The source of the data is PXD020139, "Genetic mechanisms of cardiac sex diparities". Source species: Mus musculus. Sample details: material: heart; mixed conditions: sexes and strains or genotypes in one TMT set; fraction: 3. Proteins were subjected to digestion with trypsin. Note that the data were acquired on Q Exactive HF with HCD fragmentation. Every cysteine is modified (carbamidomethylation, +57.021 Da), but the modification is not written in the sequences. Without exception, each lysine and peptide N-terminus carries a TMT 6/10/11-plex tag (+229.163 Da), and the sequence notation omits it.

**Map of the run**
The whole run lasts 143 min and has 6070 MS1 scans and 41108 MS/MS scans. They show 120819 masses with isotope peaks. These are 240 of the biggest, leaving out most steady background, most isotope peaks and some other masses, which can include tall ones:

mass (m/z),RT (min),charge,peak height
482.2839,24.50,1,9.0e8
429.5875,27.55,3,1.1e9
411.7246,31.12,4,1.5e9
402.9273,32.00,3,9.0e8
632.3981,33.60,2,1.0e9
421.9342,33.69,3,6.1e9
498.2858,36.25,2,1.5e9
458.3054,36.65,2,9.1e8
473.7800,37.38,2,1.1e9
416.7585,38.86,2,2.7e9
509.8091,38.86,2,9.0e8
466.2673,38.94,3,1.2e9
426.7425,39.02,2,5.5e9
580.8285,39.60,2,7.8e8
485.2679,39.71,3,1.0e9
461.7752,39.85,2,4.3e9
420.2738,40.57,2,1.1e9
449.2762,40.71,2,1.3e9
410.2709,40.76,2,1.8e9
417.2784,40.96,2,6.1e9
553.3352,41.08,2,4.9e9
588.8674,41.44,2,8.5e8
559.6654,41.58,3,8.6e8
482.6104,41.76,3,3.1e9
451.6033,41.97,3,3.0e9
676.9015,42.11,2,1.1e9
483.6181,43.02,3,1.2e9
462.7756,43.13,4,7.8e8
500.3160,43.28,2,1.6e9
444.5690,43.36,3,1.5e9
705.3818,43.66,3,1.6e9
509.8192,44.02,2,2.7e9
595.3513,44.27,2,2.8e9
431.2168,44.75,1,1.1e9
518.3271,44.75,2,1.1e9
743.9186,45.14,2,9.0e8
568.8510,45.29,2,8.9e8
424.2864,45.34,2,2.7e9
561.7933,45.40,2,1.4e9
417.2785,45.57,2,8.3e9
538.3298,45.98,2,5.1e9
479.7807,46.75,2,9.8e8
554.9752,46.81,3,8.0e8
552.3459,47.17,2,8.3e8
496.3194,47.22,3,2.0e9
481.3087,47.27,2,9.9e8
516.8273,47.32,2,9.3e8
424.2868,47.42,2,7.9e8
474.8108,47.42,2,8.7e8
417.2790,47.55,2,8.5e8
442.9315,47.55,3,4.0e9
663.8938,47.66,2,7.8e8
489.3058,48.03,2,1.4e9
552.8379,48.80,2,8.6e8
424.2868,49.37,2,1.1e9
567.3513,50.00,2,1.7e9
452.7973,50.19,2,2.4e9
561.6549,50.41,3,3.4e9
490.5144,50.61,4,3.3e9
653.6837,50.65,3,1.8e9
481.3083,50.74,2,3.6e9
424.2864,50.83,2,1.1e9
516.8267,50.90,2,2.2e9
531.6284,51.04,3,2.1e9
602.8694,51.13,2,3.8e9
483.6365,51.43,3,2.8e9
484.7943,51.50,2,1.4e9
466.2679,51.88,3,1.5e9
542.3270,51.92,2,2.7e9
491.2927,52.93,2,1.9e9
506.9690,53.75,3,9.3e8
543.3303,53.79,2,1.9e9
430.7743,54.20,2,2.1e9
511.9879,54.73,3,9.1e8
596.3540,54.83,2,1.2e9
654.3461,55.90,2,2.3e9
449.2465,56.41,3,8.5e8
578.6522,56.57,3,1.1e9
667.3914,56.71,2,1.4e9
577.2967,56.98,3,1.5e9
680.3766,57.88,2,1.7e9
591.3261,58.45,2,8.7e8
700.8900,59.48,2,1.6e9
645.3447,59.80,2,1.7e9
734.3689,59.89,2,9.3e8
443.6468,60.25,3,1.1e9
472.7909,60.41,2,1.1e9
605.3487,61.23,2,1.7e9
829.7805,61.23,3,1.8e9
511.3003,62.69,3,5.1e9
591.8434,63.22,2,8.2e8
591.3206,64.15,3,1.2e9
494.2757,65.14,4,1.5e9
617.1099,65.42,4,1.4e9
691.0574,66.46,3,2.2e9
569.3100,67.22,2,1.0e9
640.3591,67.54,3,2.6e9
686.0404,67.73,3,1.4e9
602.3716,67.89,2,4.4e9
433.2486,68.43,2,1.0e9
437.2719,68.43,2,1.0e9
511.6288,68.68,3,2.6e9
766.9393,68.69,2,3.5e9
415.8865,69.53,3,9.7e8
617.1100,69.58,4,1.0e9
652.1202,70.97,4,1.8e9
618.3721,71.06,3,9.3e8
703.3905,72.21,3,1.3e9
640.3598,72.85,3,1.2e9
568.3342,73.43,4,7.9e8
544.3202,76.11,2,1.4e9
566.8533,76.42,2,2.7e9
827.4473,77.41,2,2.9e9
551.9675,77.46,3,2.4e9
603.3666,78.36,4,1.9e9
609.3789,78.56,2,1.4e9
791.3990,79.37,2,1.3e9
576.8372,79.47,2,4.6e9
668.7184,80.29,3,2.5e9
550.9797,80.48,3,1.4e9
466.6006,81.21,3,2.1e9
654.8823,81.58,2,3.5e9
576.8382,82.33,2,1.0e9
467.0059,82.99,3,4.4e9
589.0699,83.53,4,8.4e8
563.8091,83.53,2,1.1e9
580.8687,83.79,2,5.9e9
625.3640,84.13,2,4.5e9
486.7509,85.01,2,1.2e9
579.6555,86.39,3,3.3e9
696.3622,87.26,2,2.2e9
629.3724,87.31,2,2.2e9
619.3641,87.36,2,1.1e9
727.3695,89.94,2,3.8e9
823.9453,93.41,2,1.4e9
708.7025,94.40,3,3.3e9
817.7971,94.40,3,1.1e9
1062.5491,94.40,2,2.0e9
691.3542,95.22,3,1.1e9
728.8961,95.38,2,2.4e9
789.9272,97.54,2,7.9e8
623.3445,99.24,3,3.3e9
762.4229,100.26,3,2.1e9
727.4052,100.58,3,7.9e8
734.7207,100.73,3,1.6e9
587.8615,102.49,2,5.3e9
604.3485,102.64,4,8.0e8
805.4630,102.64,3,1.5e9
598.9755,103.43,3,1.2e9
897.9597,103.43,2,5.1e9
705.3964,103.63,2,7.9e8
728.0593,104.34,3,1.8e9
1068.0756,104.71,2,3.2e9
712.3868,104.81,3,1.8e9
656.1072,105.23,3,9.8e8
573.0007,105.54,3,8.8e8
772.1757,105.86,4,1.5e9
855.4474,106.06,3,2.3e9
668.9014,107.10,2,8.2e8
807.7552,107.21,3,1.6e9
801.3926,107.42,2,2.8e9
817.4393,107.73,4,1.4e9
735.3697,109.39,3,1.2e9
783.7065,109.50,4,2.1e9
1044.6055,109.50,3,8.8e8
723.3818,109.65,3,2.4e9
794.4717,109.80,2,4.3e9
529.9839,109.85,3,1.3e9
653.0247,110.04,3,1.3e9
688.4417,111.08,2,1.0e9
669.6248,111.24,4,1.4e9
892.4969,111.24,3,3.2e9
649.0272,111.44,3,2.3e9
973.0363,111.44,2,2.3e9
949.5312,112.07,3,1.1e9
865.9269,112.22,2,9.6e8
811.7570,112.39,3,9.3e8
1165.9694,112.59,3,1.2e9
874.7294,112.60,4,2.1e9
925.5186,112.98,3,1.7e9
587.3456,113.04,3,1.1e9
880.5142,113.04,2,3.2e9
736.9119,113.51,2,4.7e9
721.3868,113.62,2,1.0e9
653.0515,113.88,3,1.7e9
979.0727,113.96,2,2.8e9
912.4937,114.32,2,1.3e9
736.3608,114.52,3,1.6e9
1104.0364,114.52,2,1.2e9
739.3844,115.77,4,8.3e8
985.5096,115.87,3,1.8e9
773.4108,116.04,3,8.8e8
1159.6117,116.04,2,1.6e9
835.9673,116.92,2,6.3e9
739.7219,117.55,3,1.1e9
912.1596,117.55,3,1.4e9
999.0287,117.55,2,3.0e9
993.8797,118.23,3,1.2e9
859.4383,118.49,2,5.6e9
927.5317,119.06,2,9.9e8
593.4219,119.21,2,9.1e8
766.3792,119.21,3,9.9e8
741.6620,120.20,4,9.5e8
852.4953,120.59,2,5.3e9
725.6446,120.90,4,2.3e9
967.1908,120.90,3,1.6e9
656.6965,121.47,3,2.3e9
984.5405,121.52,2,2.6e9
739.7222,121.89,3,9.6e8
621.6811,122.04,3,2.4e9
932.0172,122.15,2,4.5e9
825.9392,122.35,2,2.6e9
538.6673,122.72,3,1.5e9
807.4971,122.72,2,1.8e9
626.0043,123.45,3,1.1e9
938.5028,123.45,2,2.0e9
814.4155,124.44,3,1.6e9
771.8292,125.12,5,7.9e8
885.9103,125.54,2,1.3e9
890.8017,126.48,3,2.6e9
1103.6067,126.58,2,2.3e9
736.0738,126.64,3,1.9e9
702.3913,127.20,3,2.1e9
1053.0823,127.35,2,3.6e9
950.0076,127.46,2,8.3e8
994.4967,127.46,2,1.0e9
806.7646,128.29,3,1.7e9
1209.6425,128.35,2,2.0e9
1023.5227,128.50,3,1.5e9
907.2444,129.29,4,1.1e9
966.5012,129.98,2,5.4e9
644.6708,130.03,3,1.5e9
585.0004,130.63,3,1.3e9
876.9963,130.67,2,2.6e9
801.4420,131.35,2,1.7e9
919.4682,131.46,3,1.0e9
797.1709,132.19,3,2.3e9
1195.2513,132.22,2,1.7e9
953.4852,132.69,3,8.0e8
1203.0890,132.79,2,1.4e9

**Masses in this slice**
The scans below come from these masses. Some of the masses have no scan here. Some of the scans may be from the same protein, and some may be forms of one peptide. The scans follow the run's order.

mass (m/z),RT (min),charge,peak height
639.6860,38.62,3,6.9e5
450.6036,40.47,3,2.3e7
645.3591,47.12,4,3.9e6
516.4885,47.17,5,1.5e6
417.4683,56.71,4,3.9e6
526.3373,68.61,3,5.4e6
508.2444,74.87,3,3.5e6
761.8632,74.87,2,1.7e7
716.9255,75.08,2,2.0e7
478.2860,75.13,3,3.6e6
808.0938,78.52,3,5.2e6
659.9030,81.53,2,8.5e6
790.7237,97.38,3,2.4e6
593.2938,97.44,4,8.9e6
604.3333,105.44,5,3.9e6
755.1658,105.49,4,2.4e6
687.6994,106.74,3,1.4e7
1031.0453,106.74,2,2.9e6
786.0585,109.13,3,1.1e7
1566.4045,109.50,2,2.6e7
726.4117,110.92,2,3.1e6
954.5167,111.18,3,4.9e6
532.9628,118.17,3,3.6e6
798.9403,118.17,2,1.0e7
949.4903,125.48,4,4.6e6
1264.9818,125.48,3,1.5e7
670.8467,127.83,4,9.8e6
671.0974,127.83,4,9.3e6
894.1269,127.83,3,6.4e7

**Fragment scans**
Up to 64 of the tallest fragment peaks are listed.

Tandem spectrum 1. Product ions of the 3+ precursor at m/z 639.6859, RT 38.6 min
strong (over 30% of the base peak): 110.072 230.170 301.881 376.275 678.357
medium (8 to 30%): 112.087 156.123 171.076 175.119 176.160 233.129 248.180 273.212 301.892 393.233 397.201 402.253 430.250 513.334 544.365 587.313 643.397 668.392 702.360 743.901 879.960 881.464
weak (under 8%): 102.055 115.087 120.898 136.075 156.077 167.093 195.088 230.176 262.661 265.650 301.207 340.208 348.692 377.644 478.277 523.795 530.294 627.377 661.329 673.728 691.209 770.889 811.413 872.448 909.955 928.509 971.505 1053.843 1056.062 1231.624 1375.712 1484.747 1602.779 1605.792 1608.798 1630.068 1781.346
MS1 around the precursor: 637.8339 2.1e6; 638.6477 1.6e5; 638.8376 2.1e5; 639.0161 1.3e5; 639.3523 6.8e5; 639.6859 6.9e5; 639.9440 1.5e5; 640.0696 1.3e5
Annotation:
- 376.28: y1
- 513.33: y2
- 627.38: y3
- 971.51: y6
- 1231.62: y8
- 743.90: y10++
- 301.21: b1
- 430.25: b2
- 702.36: b10++
- 770.89: b11++
- 668.39: b4-NH3
- 928.51: b6-NH3
- 273.21: a1
- 402.25: a2
- 102.06: imm. E
- 110.07: imm. H
- 112.09: imm. R-NH3
- 136.08: imm. Y
- 230.17: tag ion
Best candidate: AEVRPYENTNHK as its M+1 isotope (0.99)

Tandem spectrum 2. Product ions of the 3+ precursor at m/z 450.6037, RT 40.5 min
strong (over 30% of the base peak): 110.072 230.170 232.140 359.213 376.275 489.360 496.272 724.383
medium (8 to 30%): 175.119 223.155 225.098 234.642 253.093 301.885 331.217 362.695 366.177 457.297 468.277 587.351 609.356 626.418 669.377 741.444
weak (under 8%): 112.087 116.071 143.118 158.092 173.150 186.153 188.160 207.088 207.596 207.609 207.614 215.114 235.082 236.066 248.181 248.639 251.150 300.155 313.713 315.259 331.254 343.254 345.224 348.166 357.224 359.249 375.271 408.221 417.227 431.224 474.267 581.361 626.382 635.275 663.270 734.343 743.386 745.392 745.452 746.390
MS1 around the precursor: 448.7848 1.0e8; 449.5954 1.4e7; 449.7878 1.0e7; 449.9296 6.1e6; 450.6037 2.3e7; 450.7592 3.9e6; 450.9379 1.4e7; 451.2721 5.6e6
Annotation:
- 376.28: y1
- 489.36: y2
- 626.42: y3
- 313.71: y3++
- 741.44: y4
- 359.21: b1
- 496.27: b2
- 248.64: b2++
- 609.36: b3
- 724.38: b4
- 362.70: b4++
- 431.22: b5++
- 359.25: y1-NH3
- 331.22: a1
- 468.28: a2
- 581.36: a3
- 223.16: internal HI-CO
- 225.10: internal DH-CO
- 251.15: internal HI
- 253.09: internal DH
- 366.18: internal HID
- 110.07: imm. H
- 230.17: tag ion
Best candidate: EHIDHIK (0.99)

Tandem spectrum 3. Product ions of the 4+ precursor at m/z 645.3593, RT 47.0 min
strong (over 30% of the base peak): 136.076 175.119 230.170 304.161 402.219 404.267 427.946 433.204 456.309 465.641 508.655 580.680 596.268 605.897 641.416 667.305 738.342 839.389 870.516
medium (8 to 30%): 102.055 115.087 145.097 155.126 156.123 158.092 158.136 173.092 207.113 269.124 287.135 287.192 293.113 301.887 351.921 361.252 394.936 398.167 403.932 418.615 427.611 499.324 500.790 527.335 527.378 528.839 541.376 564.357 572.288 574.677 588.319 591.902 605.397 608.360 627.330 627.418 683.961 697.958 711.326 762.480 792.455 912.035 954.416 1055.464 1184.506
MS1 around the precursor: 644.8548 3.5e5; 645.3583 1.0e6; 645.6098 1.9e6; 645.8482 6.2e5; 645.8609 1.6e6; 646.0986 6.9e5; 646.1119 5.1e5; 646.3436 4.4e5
Annotation:
- 175.12: y1
- 304.16: y2
- 433.20: y3
- 596.27: y4
- 667.31: y5
- 738.34: y6
- 839.39: y7
- 954.42: y8
- 1055.46: y9
- 1184.51: y10
- 541.38: b3++
- 361.25: b3+++
- 605.90: b4++
- 404.27: b4+++
- 641.42: b5++
- 427.95: b5+++
- 697.96: b6++
- 465.64: b6+++
- 762.48: b7++
- 508.66: b7+++
- 870.52: b9++
- 580.68: b9+++
- 158.09: y1-NH3
- 287.14: y2-NH3
- 912.04: b10-H2O++
- 145.10: internal TA-CO
- 173.09: internal TA
- 293.11: internal YE
- 102.06: imm. E
- 136.08: imm. Y
- 230.17: tag ion
Best candidate: KKHEAIETDTAAYEER (0.99)

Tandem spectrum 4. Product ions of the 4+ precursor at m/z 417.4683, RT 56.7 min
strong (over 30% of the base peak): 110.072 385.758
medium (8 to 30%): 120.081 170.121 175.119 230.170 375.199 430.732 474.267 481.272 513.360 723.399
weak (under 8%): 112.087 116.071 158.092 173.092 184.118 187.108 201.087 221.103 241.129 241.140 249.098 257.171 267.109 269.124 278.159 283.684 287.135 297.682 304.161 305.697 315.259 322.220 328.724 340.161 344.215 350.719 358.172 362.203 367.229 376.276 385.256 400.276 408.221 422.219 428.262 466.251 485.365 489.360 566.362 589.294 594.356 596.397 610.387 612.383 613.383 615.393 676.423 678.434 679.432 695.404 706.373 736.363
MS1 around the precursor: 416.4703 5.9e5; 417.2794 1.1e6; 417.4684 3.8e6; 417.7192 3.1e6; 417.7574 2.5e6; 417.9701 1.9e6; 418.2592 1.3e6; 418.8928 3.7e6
Annotation:
- 175.12: y1
- 304.16: y2
- 375.20: y3
- 474.27: y4
- 589.29: y5
- 736.36: y6
- 367.23: b1
- 184.12: b1++
- 481.27: b2
- 241.14: b2++
- 594.36: b3
- 297.68: b3++
- 723.40: b4
- 362.20: b4++
- 430.73: b5++
- 466.25: b6++
- 158.09: y1-NH3
- 287.14: y2-NH3
- 358.17: y3-NH3
- 706.37: b4-NH3
- 422.22: b5-NH3++
- 566.36: a3
- 695.40: a4
- 173.09: internal AE-CO
- 201.09: internal AE
- 249.10: internal EH-H2O
- 267.11: internal EH
- 110.07: imm. H
- 112.09: imm. R-NH3
- 120.08: imm. F
- 230.17: tag ion
Best candidate: HNLEHAFDVAER (0.99)

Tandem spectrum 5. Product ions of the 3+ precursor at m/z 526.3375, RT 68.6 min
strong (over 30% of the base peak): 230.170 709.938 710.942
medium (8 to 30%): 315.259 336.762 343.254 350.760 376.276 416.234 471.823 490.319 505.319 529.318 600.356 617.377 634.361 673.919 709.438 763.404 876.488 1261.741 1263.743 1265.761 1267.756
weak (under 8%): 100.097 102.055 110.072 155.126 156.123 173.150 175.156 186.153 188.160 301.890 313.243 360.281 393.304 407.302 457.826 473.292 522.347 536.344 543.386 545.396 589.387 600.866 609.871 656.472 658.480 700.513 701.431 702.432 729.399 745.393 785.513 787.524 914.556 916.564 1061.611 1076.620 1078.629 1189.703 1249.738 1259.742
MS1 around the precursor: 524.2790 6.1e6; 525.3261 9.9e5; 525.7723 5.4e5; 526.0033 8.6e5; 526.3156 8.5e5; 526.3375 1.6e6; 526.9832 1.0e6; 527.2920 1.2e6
Annotation:
- 376.28: y1
- 505.32: y2
- 634.36: y3
- 763.40: y4
- 876.49: y5
- 617.38: y6++
- 343.25: b1
- 700.51: b2
- 350.76: b2++
- 407.30: b3++
- 471.82: b4++
- 536.34: b5++
- 600.87: b6++
- 745.39: y4-H2O
- 315.26: a1
- 102.06: imm. E
- 230.17: tag ion
Best candidate: LKIEEEK as its M+1 isotope (0.98)

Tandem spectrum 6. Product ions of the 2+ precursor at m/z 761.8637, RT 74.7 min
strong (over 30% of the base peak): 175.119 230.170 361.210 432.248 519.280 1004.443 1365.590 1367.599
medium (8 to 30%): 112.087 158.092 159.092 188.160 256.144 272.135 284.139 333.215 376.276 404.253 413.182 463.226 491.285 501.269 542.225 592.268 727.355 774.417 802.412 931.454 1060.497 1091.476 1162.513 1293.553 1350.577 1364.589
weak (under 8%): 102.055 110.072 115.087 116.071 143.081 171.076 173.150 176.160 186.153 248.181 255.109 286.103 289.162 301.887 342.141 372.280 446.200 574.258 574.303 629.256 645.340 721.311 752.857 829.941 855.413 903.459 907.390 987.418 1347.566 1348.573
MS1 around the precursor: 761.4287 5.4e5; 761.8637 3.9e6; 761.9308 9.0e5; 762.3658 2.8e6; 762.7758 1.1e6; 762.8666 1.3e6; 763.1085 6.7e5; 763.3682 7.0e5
Annotation:
- 175.12: y1
- 289.16: y2
- 463.23: y4
- 592.27: y5
- 721.31: y6
- 907.39: y7
- 1004.44: y8
- 1091.48: y9
- 1162.51: y10
- 361.21: b1
- 432.25: b2
- 519.28: b3
- 802.41: b5
- 931.45: b6
- 1060.50: b7
- 158.09: y1-NH3
- 272.14: y2-NH3
- 446.20: y4-NH3
- 574.26: y5-H2O
- 987.42: y8-NH3
- 501.27: b3-H2O
- 333.22: a1
- 404.25: a2
- 491.29: a3
- 774.42: a5
- 903.46: a6
- 752.86: parent-H2O++
- 256.14: internal PW-CO
- 284.14: internal PW
- 413.18: internal PWE
- 542.23: internal PWEE
- 629.26: internal PWEES
- 102.06: imm. E
- 112.09: imm. R-NH3
- 159.09: imm. W
- 230.17: tag ion
Best candidate: MASPWEESSNR (0.99)

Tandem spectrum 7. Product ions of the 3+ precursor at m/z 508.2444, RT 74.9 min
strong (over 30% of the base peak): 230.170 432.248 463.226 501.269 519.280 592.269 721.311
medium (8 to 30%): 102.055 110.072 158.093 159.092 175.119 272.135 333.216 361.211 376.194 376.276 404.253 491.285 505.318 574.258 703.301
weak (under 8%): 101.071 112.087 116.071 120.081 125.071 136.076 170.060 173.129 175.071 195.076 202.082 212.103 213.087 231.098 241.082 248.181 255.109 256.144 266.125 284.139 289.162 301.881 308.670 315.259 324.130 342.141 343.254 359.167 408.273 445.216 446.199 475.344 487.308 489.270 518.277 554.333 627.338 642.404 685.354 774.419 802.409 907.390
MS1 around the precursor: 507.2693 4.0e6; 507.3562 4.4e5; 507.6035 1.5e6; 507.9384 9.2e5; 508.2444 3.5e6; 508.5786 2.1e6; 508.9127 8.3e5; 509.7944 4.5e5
Same neutral mass as scan 6, in a different charge state and at about the same time. Shared peaks include that scan's b3, b5, y1, y2, y4, y5, y6 and y7.
Annotation:
- 175.12: y1
- 289.16: y2
- 376.19: y3
- 463.23: y4
- 592.27: y5
- 721.31: y6
- 907.39: y7
- 361.21: b1
- 432.25: b2
- 519.28: b3
- 802.41: b5
- 158.09: y1-NH3
- 272.14: y2-NH3
- 359.17: y3-NH3
- 445.22: y4-H2O
- 446.20: y4-NH3
- 574.26: y5-H2O
- 703.30: y6-H2O
- 501.27: b3-H2O
- 333.22: a1
- 404.25: a2
- 491.29: a3
- 774.42: a5
- 175.07: internal SS
- 202.08: internal SN
- 256.14: internal PW-CO
- 284.14: internal PW
- 102.06: imm. E
- 112.09: imm. R-NH3
- 159.09: imm. W
- 230.17: tag ion
Best candidate: MASPWEESSNR (0.99)

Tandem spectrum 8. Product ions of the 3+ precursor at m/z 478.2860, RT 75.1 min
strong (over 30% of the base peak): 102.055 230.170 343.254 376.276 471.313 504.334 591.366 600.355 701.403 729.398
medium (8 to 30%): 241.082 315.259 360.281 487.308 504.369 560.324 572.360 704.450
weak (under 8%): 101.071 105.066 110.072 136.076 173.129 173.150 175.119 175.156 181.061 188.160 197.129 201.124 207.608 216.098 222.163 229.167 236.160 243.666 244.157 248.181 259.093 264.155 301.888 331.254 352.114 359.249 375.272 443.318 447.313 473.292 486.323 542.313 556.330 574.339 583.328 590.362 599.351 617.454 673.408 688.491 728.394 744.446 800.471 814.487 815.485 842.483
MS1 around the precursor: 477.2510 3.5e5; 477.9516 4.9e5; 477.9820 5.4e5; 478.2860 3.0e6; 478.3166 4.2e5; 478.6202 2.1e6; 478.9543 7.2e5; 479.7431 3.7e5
Annotation:
- 376.28: y1
- 504.33: y2
- 591.37: y3
- 704.45: y4
- 343.25: b1
- 471.31: b2
- 600.36: b3
- 729.40: b4
- 842.48: b5
- 359.25: y1-NH3
- 486.32: y2-H2O
- 487.31: y2-NH3
- 244.16: y2-NH3++
- 574.34: y3-NH3
- 815.49: y5-H2O
- 583.33: b3-NH3
- 315.26: a1
- 443.32: a2
- 572.36: a3
- 701.40: a4
- 814.49: a5
- 173.13: internal IS-CO
- 201.12: internal IS
- 216.10: internal SQ
- 241.08: internal EE-H2O
- 259.09: internal EE
- 101.07: imm. Q
- 102.06: imm. E
- 230.17: tag ion
Best candidate: IQEEISQK (0.99)

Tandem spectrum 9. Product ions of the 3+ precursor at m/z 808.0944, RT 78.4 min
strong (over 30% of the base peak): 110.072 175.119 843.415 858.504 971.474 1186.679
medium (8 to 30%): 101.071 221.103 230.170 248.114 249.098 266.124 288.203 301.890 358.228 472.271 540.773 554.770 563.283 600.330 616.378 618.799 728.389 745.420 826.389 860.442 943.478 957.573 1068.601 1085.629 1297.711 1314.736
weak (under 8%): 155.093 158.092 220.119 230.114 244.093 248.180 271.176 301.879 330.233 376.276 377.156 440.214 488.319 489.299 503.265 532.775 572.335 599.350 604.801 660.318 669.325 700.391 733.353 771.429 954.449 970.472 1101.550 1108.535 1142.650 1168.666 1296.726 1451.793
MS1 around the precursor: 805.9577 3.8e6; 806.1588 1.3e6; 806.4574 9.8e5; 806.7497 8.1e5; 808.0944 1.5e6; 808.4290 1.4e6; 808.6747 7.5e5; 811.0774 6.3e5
Annotation:
- 175.12: y1
- 288.20: y2
- 488.32: y4
- 616.38: y5
- 745.42: y6
- 858.50: y7
- 957.57: y8
- 1085.63: y9
- 1186.68: y10
- 1314.74: y11
- 1451.79: y12
- 358.23: b1
- 472.27: b2
- 600.33: b3
- 728.39: b4
- 843.42: b5
- 971.47: b6
- 1108.54: b7
- 554.77: b7++
- 618.80: b8++
- 669.33: b9++
- 733.35: b10++
- 158.09: y1-NH3
- 271.18: y2-NH3
- 599.35: y5-NH3
- 1068.60: y9-NH3
- 1168.67: y10-H2O
- 1296.73: y11-H2O
- 1297.71: y11-NH3
- 826.39: b5-NH3
- 954.45: b6-NH3
- 660.32: b9-H2O++
- 330.23: a1
- 572.34: a3
- 700.39: a4
- 943.48: a6
- 230.11: internal QT
- 244.09: internal QD
- 266.12: internal QH
- 101.07: imm. Q
- 110.07: imm. H
- 230.17: tag ion
Best candidate: QNQQDQHQTQVLEQSILR (0.99)

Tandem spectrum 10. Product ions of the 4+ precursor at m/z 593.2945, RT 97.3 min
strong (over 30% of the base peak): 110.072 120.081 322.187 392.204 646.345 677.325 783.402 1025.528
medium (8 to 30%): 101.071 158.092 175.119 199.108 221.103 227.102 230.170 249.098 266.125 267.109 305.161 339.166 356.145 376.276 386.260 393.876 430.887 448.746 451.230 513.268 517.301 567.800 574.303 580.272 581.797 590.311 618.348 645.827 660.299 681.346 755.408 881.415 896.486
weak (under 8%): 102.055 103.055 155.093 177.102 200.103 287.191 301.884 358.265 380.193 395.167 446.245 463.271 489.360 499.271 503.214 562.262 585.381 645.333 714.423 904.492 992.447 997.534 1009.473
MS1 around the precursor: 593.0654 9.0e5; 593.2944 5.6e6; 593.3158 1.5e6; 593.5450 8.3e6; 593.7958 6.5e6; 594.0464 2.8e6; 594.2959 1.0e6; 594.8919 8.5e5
Annotation:
- 175.12: y1
- 322.19: y2
- 451.23: y3
- 580.27: y4
- 677.33: y5
- 339.17: y5++
- 881.42: y7
- 1009.47: y8
- 287.19: b1
- 386.26: b2
- 517.30: b3
- 646.35: b4
- 783.40: b5
- 392.20: b5++
- 896.49: b6
- 448.75: b6++
- 1025.53: b7
- 513.27: b7++
- 581.80: b8++
- 645.83: b9++
- 430.89: b9+++
- 681.35: b10++
- 158.09: y1-NH3
- 305.16: y2-NH3
- 562.26: y4-H2O
- 660.30: y5-NH3
- 992.45: y8-NH3
- 358.27: a2
- 618.35: a4
- 755.41: a5
- 997.53: a7
- 199.11: internal PE-CO
- 200.10: internal QA
- 227.10: internal PE
- 249.10: internal EH-H2O
- 266.13: internal HQ
- 267.11: internal EH
- 356.15: internal PEE
- 380.19: internal EHL
- 395.17: internal EHQ
- 503.21: internal FPEE
- 101.07: imm. Q
- 102.06: imm. E
- 110.07: imm. H
- 120.08: imm. F
- 230.17: tag ion
Best candidate: GVMEHLEHQAQGFPEEFR (0.99)

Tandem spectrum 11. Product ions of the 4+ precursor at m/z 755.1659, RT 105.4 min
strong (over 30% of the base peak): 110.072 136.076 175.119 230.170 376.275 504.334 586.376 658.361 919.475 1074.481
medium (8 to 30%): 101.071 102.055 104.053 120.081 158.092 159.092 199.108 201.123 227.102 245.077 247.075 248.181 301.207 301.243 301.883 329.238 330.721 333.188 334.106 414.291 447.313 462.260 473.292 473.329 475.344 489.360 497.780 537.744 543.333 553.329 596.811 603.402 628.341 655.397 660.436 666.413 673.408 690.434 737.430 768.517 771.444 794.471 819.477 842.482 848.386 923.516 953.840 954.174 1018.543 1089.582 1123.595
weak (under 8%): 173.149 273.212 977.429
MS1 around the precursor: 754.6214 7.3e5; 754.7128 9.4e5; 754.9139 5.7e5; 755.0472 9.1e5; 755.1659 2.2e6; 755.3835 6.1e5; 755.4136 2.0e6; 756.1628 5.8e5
Annotation:
- 175.12: y1
- 660.44: y3
- 330.72: y3++
- 1123.60: y14++
- 301.21: b1
- 414.29: b2
- 543.33: b3
- 658.36: b4
- 771.44: b5
- 842.48: b6
- 158.09: y1-NH3
- 273.21: a1
- 101.07: imm. Q
- 102.06: imm. E
- 110.07: imm. H
- 136.08: imm. Y
- 230.17: tag ion
Best candidate: ALEDLAQELEKENYHDQKR as its M+1 isotope (0.90)

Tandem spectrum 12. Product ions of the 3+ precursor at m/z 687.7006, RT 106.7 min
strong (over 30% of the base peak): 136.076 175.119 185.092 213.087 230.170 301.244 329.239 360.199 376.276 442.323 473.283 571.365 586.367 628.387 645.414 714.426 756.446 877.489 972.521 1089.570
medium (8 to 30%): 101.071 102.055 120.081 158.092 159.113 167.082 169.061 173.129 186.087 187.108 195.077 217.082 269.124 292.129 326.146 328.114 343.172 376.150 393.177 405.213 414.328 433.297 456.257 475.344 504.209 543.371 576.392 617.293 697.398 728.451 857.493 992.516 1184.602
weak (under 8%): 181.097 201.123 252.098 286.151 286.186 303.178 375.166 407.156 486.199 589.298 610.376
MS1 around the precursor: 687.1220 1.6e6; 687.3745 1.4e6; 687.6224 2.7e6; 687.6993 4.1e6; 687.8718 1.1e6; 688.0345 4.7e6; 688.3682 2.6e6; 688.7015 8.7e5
Annotation:
- 175.12: y1
- 303.18: y2
- 360.20: y3
- 473.28: y4
- 586.37: y5
- 714.43: y6
- 877.49: y7
- 992.52: y8
- 1089.57: y9
- 329.24: b1
- 442.32: b2
- 571.37: b3
- 628.39: b4
- 756.45: b5
- 857.49: b6
- 972.52: b7
- 1184.60: b9
- 158.09: y1-NH3
- 286.15: y2-NH3
- 343.17: y3-NH3
- 456.26: y4-NH3
- 697.40: y6-NH3
- 610.38: b4-H2O
- 301.24: a1
- 414.33: a2
- 543.37: a3
- 728.45: a5
- 185.09: internal DP-CO
- 186.09: internal GQ
- 213.09: internal DP
- 217.08: internal TD
- 292.13: internal YQ
- 328.11: internal DPD
- 376.15: internal PDY
- 405.21: internal YQL
- 407.16: internal DYQ
- 504.21: internal PDYQ
- 617.29: internal PDYQL
- 101.07: imm. Q
- 102.06: imm. E
- 136.08: imm. Y
- 230.17: tag ion
Best candidate: VIEGQTDPDYQLLGQR (0.99)

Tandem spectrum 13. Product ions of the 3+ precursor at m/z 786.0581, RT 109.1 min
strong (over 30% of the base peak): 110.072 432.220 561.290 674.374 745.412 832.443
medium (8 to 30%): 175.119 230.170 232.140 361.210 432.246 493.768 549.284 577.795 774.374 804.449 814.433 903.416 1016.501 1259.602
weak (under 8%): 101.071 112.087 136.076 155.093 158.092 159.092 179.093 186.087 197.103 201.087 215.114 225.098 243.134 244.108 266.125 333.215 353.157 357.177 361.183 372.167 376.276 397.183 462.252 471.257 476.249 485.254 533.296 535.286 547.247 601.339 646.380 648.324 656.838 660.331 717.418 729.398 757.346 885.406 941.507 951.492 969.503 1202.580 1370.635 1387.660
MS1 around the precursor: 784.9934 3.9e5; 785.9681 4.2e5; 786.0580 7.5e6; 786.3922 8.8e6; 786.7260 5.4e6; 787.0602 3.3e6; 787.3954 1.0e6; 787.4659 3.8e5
Annotation:
- 175.12: y1
- 232.14: y2
- 361.18: y3
- 432.22: y4
- 547.25: y5
- 660.33: y6
- 774.37: y7
- 903.42: y8
- 1016.50: y9
- 1202.58: y10
- 1259.60: y11
- 1387.66: y12
- 361.21: b1
- 432.25: b2
- 561.29: b3
- 674.37: b4
- 745.41: b5
- 832.44: b6
- 969.50: b7
- 485.25: b7++
- 549.28: b8++
- 577.80: b9++
- 158.09: y1-NH3
- 215.11: y2-NH3
- 757.35: y7-NH3
- 885.41: y8-H2O
- 1370.64: y12-NH3
- 814.43: b6-H2O
- 951.49: b7-H2O
- 476.25: b7-H2O++
- 333.22: a1
- 533.30: a3
- 646.38: a4
- 717.42: a5
- 804.45: a6
- 941.51: a7
- 186.09: internal QG
- 197.10: internal SH-CO
- 201.09: internal AE
- 225.10: internal SH
- 243.13: internal EL
- 244.11: internal GW
- 266.13: internal HQ
- 353.16: internal SHQ
- 357.18: internal LEN
- 372.17: internal QGW
- 101.07: imm. Q
- 110.07: imm. H
- 112.09: imm. R-NH3
- 159.09: imm. W
- 230.17: tag ion
Best candidate: MAELASHQGWLENIDAEGR (0.99)

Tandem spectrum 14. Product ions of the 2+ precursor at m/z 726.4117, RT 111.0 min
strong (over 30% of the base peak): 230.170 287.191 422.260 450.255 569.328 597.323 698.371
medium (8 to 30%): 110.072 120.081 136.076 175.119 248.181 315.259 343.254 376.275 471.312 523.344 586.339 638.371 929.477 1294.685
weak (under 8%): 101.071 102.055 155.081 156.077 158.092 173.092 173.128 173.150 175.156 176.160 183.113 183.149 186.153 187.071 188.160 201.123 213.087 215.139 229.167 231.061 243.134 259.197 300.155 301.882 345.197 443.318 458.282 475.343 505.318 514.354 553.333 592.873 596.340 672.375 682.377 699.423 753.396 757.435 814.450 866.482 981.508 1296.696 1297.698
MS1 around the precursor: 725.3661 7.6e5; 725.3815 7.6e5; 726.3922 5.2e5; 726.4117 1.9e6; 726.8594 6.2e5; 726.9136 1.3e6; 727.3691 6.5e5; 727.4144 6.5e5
Annotation:
- 376.28: y1
- 523.34: y2
- 638.37: y3
- 753.40: y4
- 866.48: y5
- 981.51: y6
- 343.25: b1
- 471.31: b2
- 586.34: b3
- 699.42: b4
- 814.45: b5
- 929.48: b6
- 315.26: a1
- 443.32: a2
- 101.07: imm. Q
- 120.08: imm. F
- 230.17: tag ion
Best candidate: LQDLDDFK (0.99)

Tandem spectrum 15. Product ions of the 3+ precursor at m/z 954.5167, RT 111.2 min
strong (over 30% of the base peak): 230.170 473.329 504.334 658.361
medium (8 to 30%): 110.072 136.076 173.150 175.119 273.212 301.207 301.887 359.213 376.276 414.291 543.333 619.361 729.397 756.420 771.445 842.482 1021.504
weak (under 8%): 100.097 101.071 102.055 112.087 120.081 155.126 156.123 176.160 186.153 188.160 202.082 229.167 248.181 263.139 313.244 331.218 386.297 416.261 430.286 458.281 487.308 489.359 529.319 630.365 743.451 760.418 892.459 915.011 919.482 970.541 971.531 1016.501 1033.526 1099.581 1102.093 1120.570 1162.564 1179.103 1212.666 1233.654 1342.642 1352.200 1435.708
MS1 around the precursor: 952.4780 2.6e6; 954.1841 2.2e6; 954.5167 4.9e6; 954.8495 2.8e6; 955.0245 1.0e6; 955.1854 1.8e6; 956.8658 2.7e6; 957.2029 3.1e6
Annotation:
- 376.28: y1
- 504.33: y2
- 619.36: y3
- 756.42: y4
- 919.48: y5
- 1033.53: y6
- 1162.56: y7
- 760.42: y8++
- 1102.09: y14++
- 301.21: b1
- 414.29: b2
- 543.33: b3
- 658.36: b4
- 771.45: b5
- 842.48: b6
- 970.54: b7
- 1099.58: b8
- 1212.67: b9
- 971.53: b13++
- 1179.10: b16++
- 487.31: y2-NH3
- 1016.50: y6-NH3
- 273.21: a1
- 386.30: a2
- 630.37: a4
- 743.45: a5
- 101.07: imm. Q
- 102.06: imm. E
- 110.07: imm. H
- 136.08: imm. Y
- 230.17: tag ion
Best candidate: ALEDLAQELEKENYHDQK as its M+1 isotope (0.99)

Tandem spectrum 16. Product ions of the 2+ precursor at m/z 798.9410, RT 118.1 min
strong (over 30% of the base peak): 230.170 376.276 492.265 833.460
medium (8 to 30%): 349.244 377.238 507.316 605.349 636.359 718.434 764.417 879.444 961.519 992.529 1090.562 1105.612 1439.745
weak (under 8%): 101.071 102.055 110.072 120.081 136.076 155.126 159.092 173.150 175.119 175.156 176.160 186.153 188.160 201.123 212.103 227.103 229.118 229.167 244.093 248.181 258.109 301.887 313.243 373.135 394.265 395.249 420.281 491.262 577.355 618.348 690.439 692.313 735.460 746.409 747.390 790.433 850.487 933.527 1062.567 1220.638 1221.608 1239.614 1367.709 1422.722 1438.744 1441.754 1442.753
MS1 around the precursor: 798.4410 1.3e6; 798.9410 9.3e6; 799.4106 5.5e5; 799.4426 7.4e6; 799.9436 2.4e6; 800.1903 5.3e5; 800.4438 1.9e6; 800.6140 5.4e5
Annotation:
- 376.28: y1
- 507.32: y2
- 636.36: y3
- 764.42: y4
- 879.44: y5
- 992.53: y6
- 1105.61: y7
- 1220.64: y8
- 377.24: b1
- 492.27: b2
- 605.35: b3
- 718.43: b4
- 833.46: b5
- 961.52: b6
- 1090.56: b7
- 1221.61: b8
- 618.35: y3-H2O
- 746.41: y4-H2O
- 747.39: y4-NH3
- 349.24: a1
- 577.36: a3
- 690.44: a4
- 933.53: a6
- 1062.57: a7
- 790.43: parent-NH3++
- 201.12: internal DI-CO
- 229.12: internal DI
- 244.09: internal DQ
- 258.11: internal QE
- 373.14: internal DQE
- 101.07: imm. Q
- 102.06: imm. E
- 120.08: imm. F
- 230.17: tag ion
Best candidate: FDILDQEMK (0.99)

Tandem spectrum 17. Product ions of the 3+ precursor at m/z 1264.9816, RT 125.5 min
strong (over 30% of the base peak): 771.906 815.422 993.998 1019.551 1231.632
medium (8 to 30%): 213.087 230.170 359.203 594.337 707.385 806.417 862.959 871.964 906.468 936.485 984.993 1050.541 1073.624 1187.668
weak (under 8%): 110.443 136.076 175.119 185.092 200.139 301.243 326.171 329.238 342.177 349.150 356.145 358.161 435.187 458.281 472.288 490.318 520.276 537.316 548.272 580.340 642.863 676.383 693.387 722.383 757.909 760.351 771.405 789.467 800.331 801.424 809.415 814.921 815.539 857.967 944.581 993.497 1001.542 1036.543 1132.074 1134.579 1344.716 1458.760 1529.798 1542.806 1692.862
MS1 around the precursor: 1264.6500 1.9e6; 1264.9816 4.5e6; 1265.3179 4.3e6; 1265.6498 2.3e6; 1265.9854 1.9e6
Annotation:
- 175.12: y1
- 359.20: y3
- 472.29: y4
- 722.38: y6
- 809.42: y7
- 906.47: y8
- 1019.55: y9
- 1134.58: y10
- 1231.63: y11
- 1344.72: y12
- 1458.76: y13
- 1529.80: y14
- 1692.86: y15
- 329.24: b1
- 458.28: b2
- 815.54: b3
- 944.58: b4
- 1073.62: b5
- 537.32: b5++
- 1187.67: b6
- 594.34: b6++
- 642.86: b7++
- 707.39: b8++
- 1542.81: b9
- 771.91: b9++
- 815.42: b10++
- 871.96: b11++
- 936.49: b12++
- 994.00: b13++
- 1050.54: b14++
- 1132.07: b15++
- 342.18: y3-NH3
- 1001.54: y9-H2O
- 806.42: b10-H2O++
- 862.96: b11-H2O++
- 984.99: b13-H2O++
- 301.24: a1
- 185.09: internal PS
- 213.09: internal PD
- 326.17: internal IPD
- 349.15: internal YAN
- 356.15: internal PEE
- 358.16: internal IED
- 435.19: internal PSSY
- 548.27: internal PSSYI
- 136.08: imm. Y
- 230.17: tag ion
Best candidate: VEKEENPEESIEDIYANIPDLPSSYIPSR as its M+1 isotope (0.99)

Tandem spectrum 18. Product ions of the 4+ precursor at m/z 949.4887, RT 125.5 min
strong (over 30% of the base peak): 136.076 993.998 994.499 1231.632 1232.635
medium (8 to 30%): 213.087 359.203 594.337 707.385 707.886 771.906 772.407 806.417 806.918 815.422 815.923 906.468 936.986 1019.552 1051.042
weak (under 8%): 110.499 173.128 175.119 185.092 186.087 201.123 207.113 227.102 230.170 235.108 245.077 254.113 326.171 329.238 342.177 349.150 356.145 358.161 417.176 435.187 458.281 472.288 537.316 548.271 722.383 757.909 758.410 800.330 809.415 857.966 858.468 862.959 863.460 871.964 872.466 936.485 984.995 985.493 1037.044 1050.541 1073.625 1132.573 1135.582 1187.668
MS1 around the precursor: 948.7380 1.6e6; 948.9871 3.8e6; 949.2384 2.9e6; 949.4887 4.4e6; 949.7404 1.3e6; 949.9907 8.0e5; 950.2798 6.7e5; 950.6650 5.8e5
Annotation:
- 175.12: y1
- 359.20: y3
- 472.29: y4
- 722.38: y6
- 809.42: y7
- 906.47: y8
- 1019.55: y9
- 1231.63: y11
- 329.24: b1
- 458.28: b2
- 1073.63: b5
- 537.32: b5++
- 1187.67: b6
- 594.34: b6++
- 707.39: b8++
- 771.91: b9++
- 815.42: b10++
- 871.96: b11++
- 936.49: b12++
- 994.00: b13++
- 1050.54: b14++
- 342.18: y3-NH3
- 806.42: b10-H2O++
- 862.96: b11-H2O++
- 985.00: b13-H2O++
- 985.49: b13-NH3++
- 173.13: internal SI-CO
- 185.09: internal PS
- 186.09: internal AN
- 201.12: internal SI
- 207.11: internal YA-CO
- 213.09: internal PD
- 227.10: internal PE
- 235.11: internal YA
- 245.08: internal ED
- 326.17: internal IPD
- 349.15: internal YAN
- 356.15: internal PEE
- 358.16: internal IED
- 435.19: internal PSSY
- 548.27: internal PSSYI
- 136.08: imm. Y
- 230.17: tag ion
- 707.89: b8++ M+1
- 772.41: b9++ M+1
- 806.92: b10-H2O++ M+1
- 815.92: b10++ M+1
- 863.46: b11-H2O++ M+1
- 872.47: b11++ M+1
- 936.99: b12++ M+1
- 994.50: b13++ M+1
- 1051.04: b14++ M+1
- 1232.64: y11 M+1
Best candidate: VEKEENPEESIEDIYANIPDLPSSYIPSR as its M+3 isotope (0.75); alternatively VEKEENPEESIEDIYAN[+0.9840]IPDLPSSYIPSR as its M+2 isotope (0.25)
Deamidation and a 13C precursor both add about 1 Da.

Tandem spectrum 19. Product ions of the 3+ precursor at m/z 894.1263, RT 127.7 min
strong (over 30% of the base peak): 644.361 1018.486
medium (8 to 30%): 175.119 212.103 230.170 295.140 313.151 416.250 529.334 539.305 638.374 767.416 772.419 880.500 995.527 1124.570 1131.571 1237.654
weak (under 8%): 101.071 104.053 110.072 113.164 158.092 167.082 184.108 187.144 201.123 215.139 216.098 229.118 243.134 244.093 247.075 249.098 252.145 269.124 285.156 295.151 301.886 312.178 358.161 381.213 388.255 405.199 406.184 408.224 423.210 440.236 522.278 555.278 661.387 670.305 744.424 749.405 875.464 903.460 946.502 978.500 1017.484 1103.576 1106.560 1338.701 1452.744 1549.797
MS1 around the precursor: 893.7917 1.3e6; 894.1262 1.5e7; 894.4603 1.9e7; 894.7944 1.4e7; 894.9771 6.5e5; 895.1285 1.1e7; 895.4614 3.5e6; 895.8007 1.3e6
Annotation:
- 175.12: y1
- 312.18: y2
- 440.24: y3
- 539.31: y4
- 638.37: y5
- 767.42: y6
- 880.50: y7
- 995.53: y8
- 1124.57: y9
- 1237.65: y10
- 1338.70: y11
- 1452.74: y12
- 1549.80: y13
- 416.25: b1
- 529.33: b2
- 644.36: b3
- 772.42: b4
- 903.46: b5
- 1018.49: b6
- 1131.57: b7
- 158.09: y1-NH3
- 295.15: y2-NH3
- 423.21: y3-NH3
- 522.28: y4-NH3
- 749.41: y6-H2O
- 978.50: y8-NH3
- 1106.56: y9-H2O
- 388.26: a1
- 744.42: a4
- 875.46: a5
- 1103.58: a7
- 184.11: internal PN-CO
- 187.14: internal TL-CO
- 201.12: internal LD-CO
- 212.10: internal PN
- 215.14: internal TL
- 216.10: internal NT
- 229.12: internal LD
- 243.13: internal LE
- 244.09: internal DQ
- 247.08: internal MD
- 295.14: internal PNT-H2O
- 313.15: internal PNT
- 358.16: internal LED
- 555.28: internal PNTLE
- 670.31: internal PNTLED
- 101.07: imm. Q
- 104.05: imm. M
- 110.07: imm. H
- 230.17: tag ion
Best candidate: WLDQMDIPNTLEDLEVVQHR (0.99)

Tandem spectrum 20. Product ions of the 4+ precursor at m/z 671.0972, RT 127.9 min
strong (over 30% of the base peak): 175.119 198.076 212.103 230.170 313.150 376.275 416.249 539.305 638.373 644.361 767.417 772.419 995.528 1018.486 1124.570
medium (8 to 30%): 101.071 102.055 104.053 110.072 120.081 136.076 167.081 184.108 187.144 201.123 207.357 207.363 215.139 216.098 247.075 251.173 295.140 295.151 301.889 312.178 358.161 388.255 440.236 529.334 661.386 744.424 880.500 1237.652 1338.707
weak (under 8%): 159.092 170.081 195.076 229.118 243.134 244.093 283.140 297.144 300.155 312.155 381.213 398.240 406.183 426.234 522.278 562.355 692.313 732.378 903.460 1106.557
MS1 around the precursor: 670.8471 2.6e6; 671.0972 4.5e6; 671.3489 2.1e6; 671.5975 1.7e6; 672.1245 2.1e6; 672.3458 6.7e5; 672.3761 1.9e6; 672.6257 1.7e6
Annotation:
- 175.12: y1
- 312.18: y2
- 440.24: y3
- 539.31: y4
- 638.37: y5
- 767.42: y6
- 880.50: y7
- 995.53: y8
- 1124.57: y9
- 1237.65: y10
- 1338.71: y11
- 416.25: b1
- 529.33: b2
- 644.36: b3
- 772.42: b4
- 903.46: b5
- 1018.49: b6
- 295.15: y2-NH3
- 522.28: y4-NH3
- 1106.56: y9-H2O
- 388.26: a1
- 744.42: a4
- 184.11: internal PN-CO
- 187.14: internal TL-CO
- 201.12: internal LD-CO
- 212.10: internal PN
- 215.14: internal TL
- 216.10: internal NT
- 229.12: internal LD
- 243.13: internal LE
- 244.09: internal DQ
- 247.08: internal MD
- 295.14: internal PNT-H2O
- 313.15: internal PNT
- 358.16: internal LED
- 426.23: internal IPNT
- 101.07: imm. Q
- 102.06: imm. E
- 104.05: imm. M
- 110.07: imm. H
- 159.09: imm. W
- 230.17: tag ion
Best candidate: WLDQMDIPNTLEDLEVVQHR as its M+1 isotope (0.99)

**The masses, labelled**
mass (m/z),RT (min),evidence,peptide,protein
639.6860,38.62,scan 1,AEVRPYENTNHK as its M+1 isotope,Palmd
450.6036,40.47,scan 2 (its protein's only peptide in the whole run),EHIDHIK,Cavin4 (rests on one peptide)
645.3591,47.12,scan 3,KKHEAIETDTAAYEER,Sptb
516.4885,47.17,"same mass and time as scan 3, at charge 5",KKHEAIETDTAAYEER,Sptb
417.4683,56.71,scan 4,HNLEHAFDVAER,Sptb
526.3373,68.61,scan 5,LKIEEEK as its M+1 isotope,Palmd (or a close relative)
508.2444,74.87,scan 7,MASPWEESSNR,Palmd
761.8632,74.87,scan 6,MASPWEESSNR,Palmd
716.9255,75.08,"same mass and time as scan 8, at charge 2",IQEEISQK,Palmd
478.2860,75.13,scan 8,IQEEISQK,Palmd
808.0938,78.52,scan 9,QNQQDQHQTQVLEQSILR,Palmd
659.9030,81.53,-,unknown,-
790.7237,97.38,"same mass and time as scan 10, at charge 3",GVMEHLEHQAQGFPEEFR,Sptb
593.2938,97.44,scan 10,GVMEHLEHQAQGFPEEFR,Sptb
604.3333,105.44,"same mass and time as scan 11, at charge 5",ALEDLAQELEKENYHDQKR as its M+1 isotope,Sptb
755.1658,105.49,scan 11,ALEDLAQELEKENYHDQKR as its M+1 isotope,Sptb
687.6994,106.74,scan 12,VIEGQTDPDYQLLGQR,Sptb
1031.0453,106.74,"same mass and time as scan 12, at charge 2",VIEGQTDPDYQLLGQR,Sptb
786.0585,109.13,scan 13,MAELASHQGWLENIDAEGR,Sptb
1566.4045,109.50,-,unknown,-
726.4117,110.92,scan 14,LQDLDDFK,Sptb
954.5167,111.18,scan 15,ALEDLAQELEKENYHDQK as its M+1 isotope,Sptb
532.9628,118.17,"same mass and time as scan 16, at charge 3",FDILDQEMK,Sptb
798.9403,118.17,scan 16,FDILDQEMK,Sptb
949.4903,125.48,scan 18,VEKEENPEESIEDIYANIPDLPSSYIPSR as its M+3 isotope (uncertain),Palmd
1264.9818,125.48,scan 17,VEKEENPEESIEDIYANIPDLPSSYIPSR as its M+1 isotope,Palmd
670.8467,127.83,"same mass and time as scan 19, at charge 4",WLDQMDIPNTLEDLEVVQHR,Sptb
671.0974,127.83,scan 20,WLDQMDIPNTLEDLEVVQHR as its M+1 isotope,Sptb
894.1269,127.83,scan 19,WLDQMDIPNTLEDLEVVQHR,Sptb

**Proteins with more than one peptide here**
- Scans 1, 5, 6, 7, 8, 9, 17 and 18: 6 peptides of Palmdelphin (Palmd, Q9JHU2). These scans cover residues 20-27, 29-35, 67-84, 126-154, 347-357 and 486-497 of its 551 residues. 1 of the peptides could also come from a close relative.
- Scans 3, 4, 10, 11, 12, 13, 14, 15, 16, 19 and 20: 10 peptides of Spectrin beta chain, erythrocytic (Sptb, P15508). These scans cover residues 232-243, 454-469, 472-490, 789-806, 862-890, 1059-1066, 1119-1134 and 1311-1329 of its 2128 residues.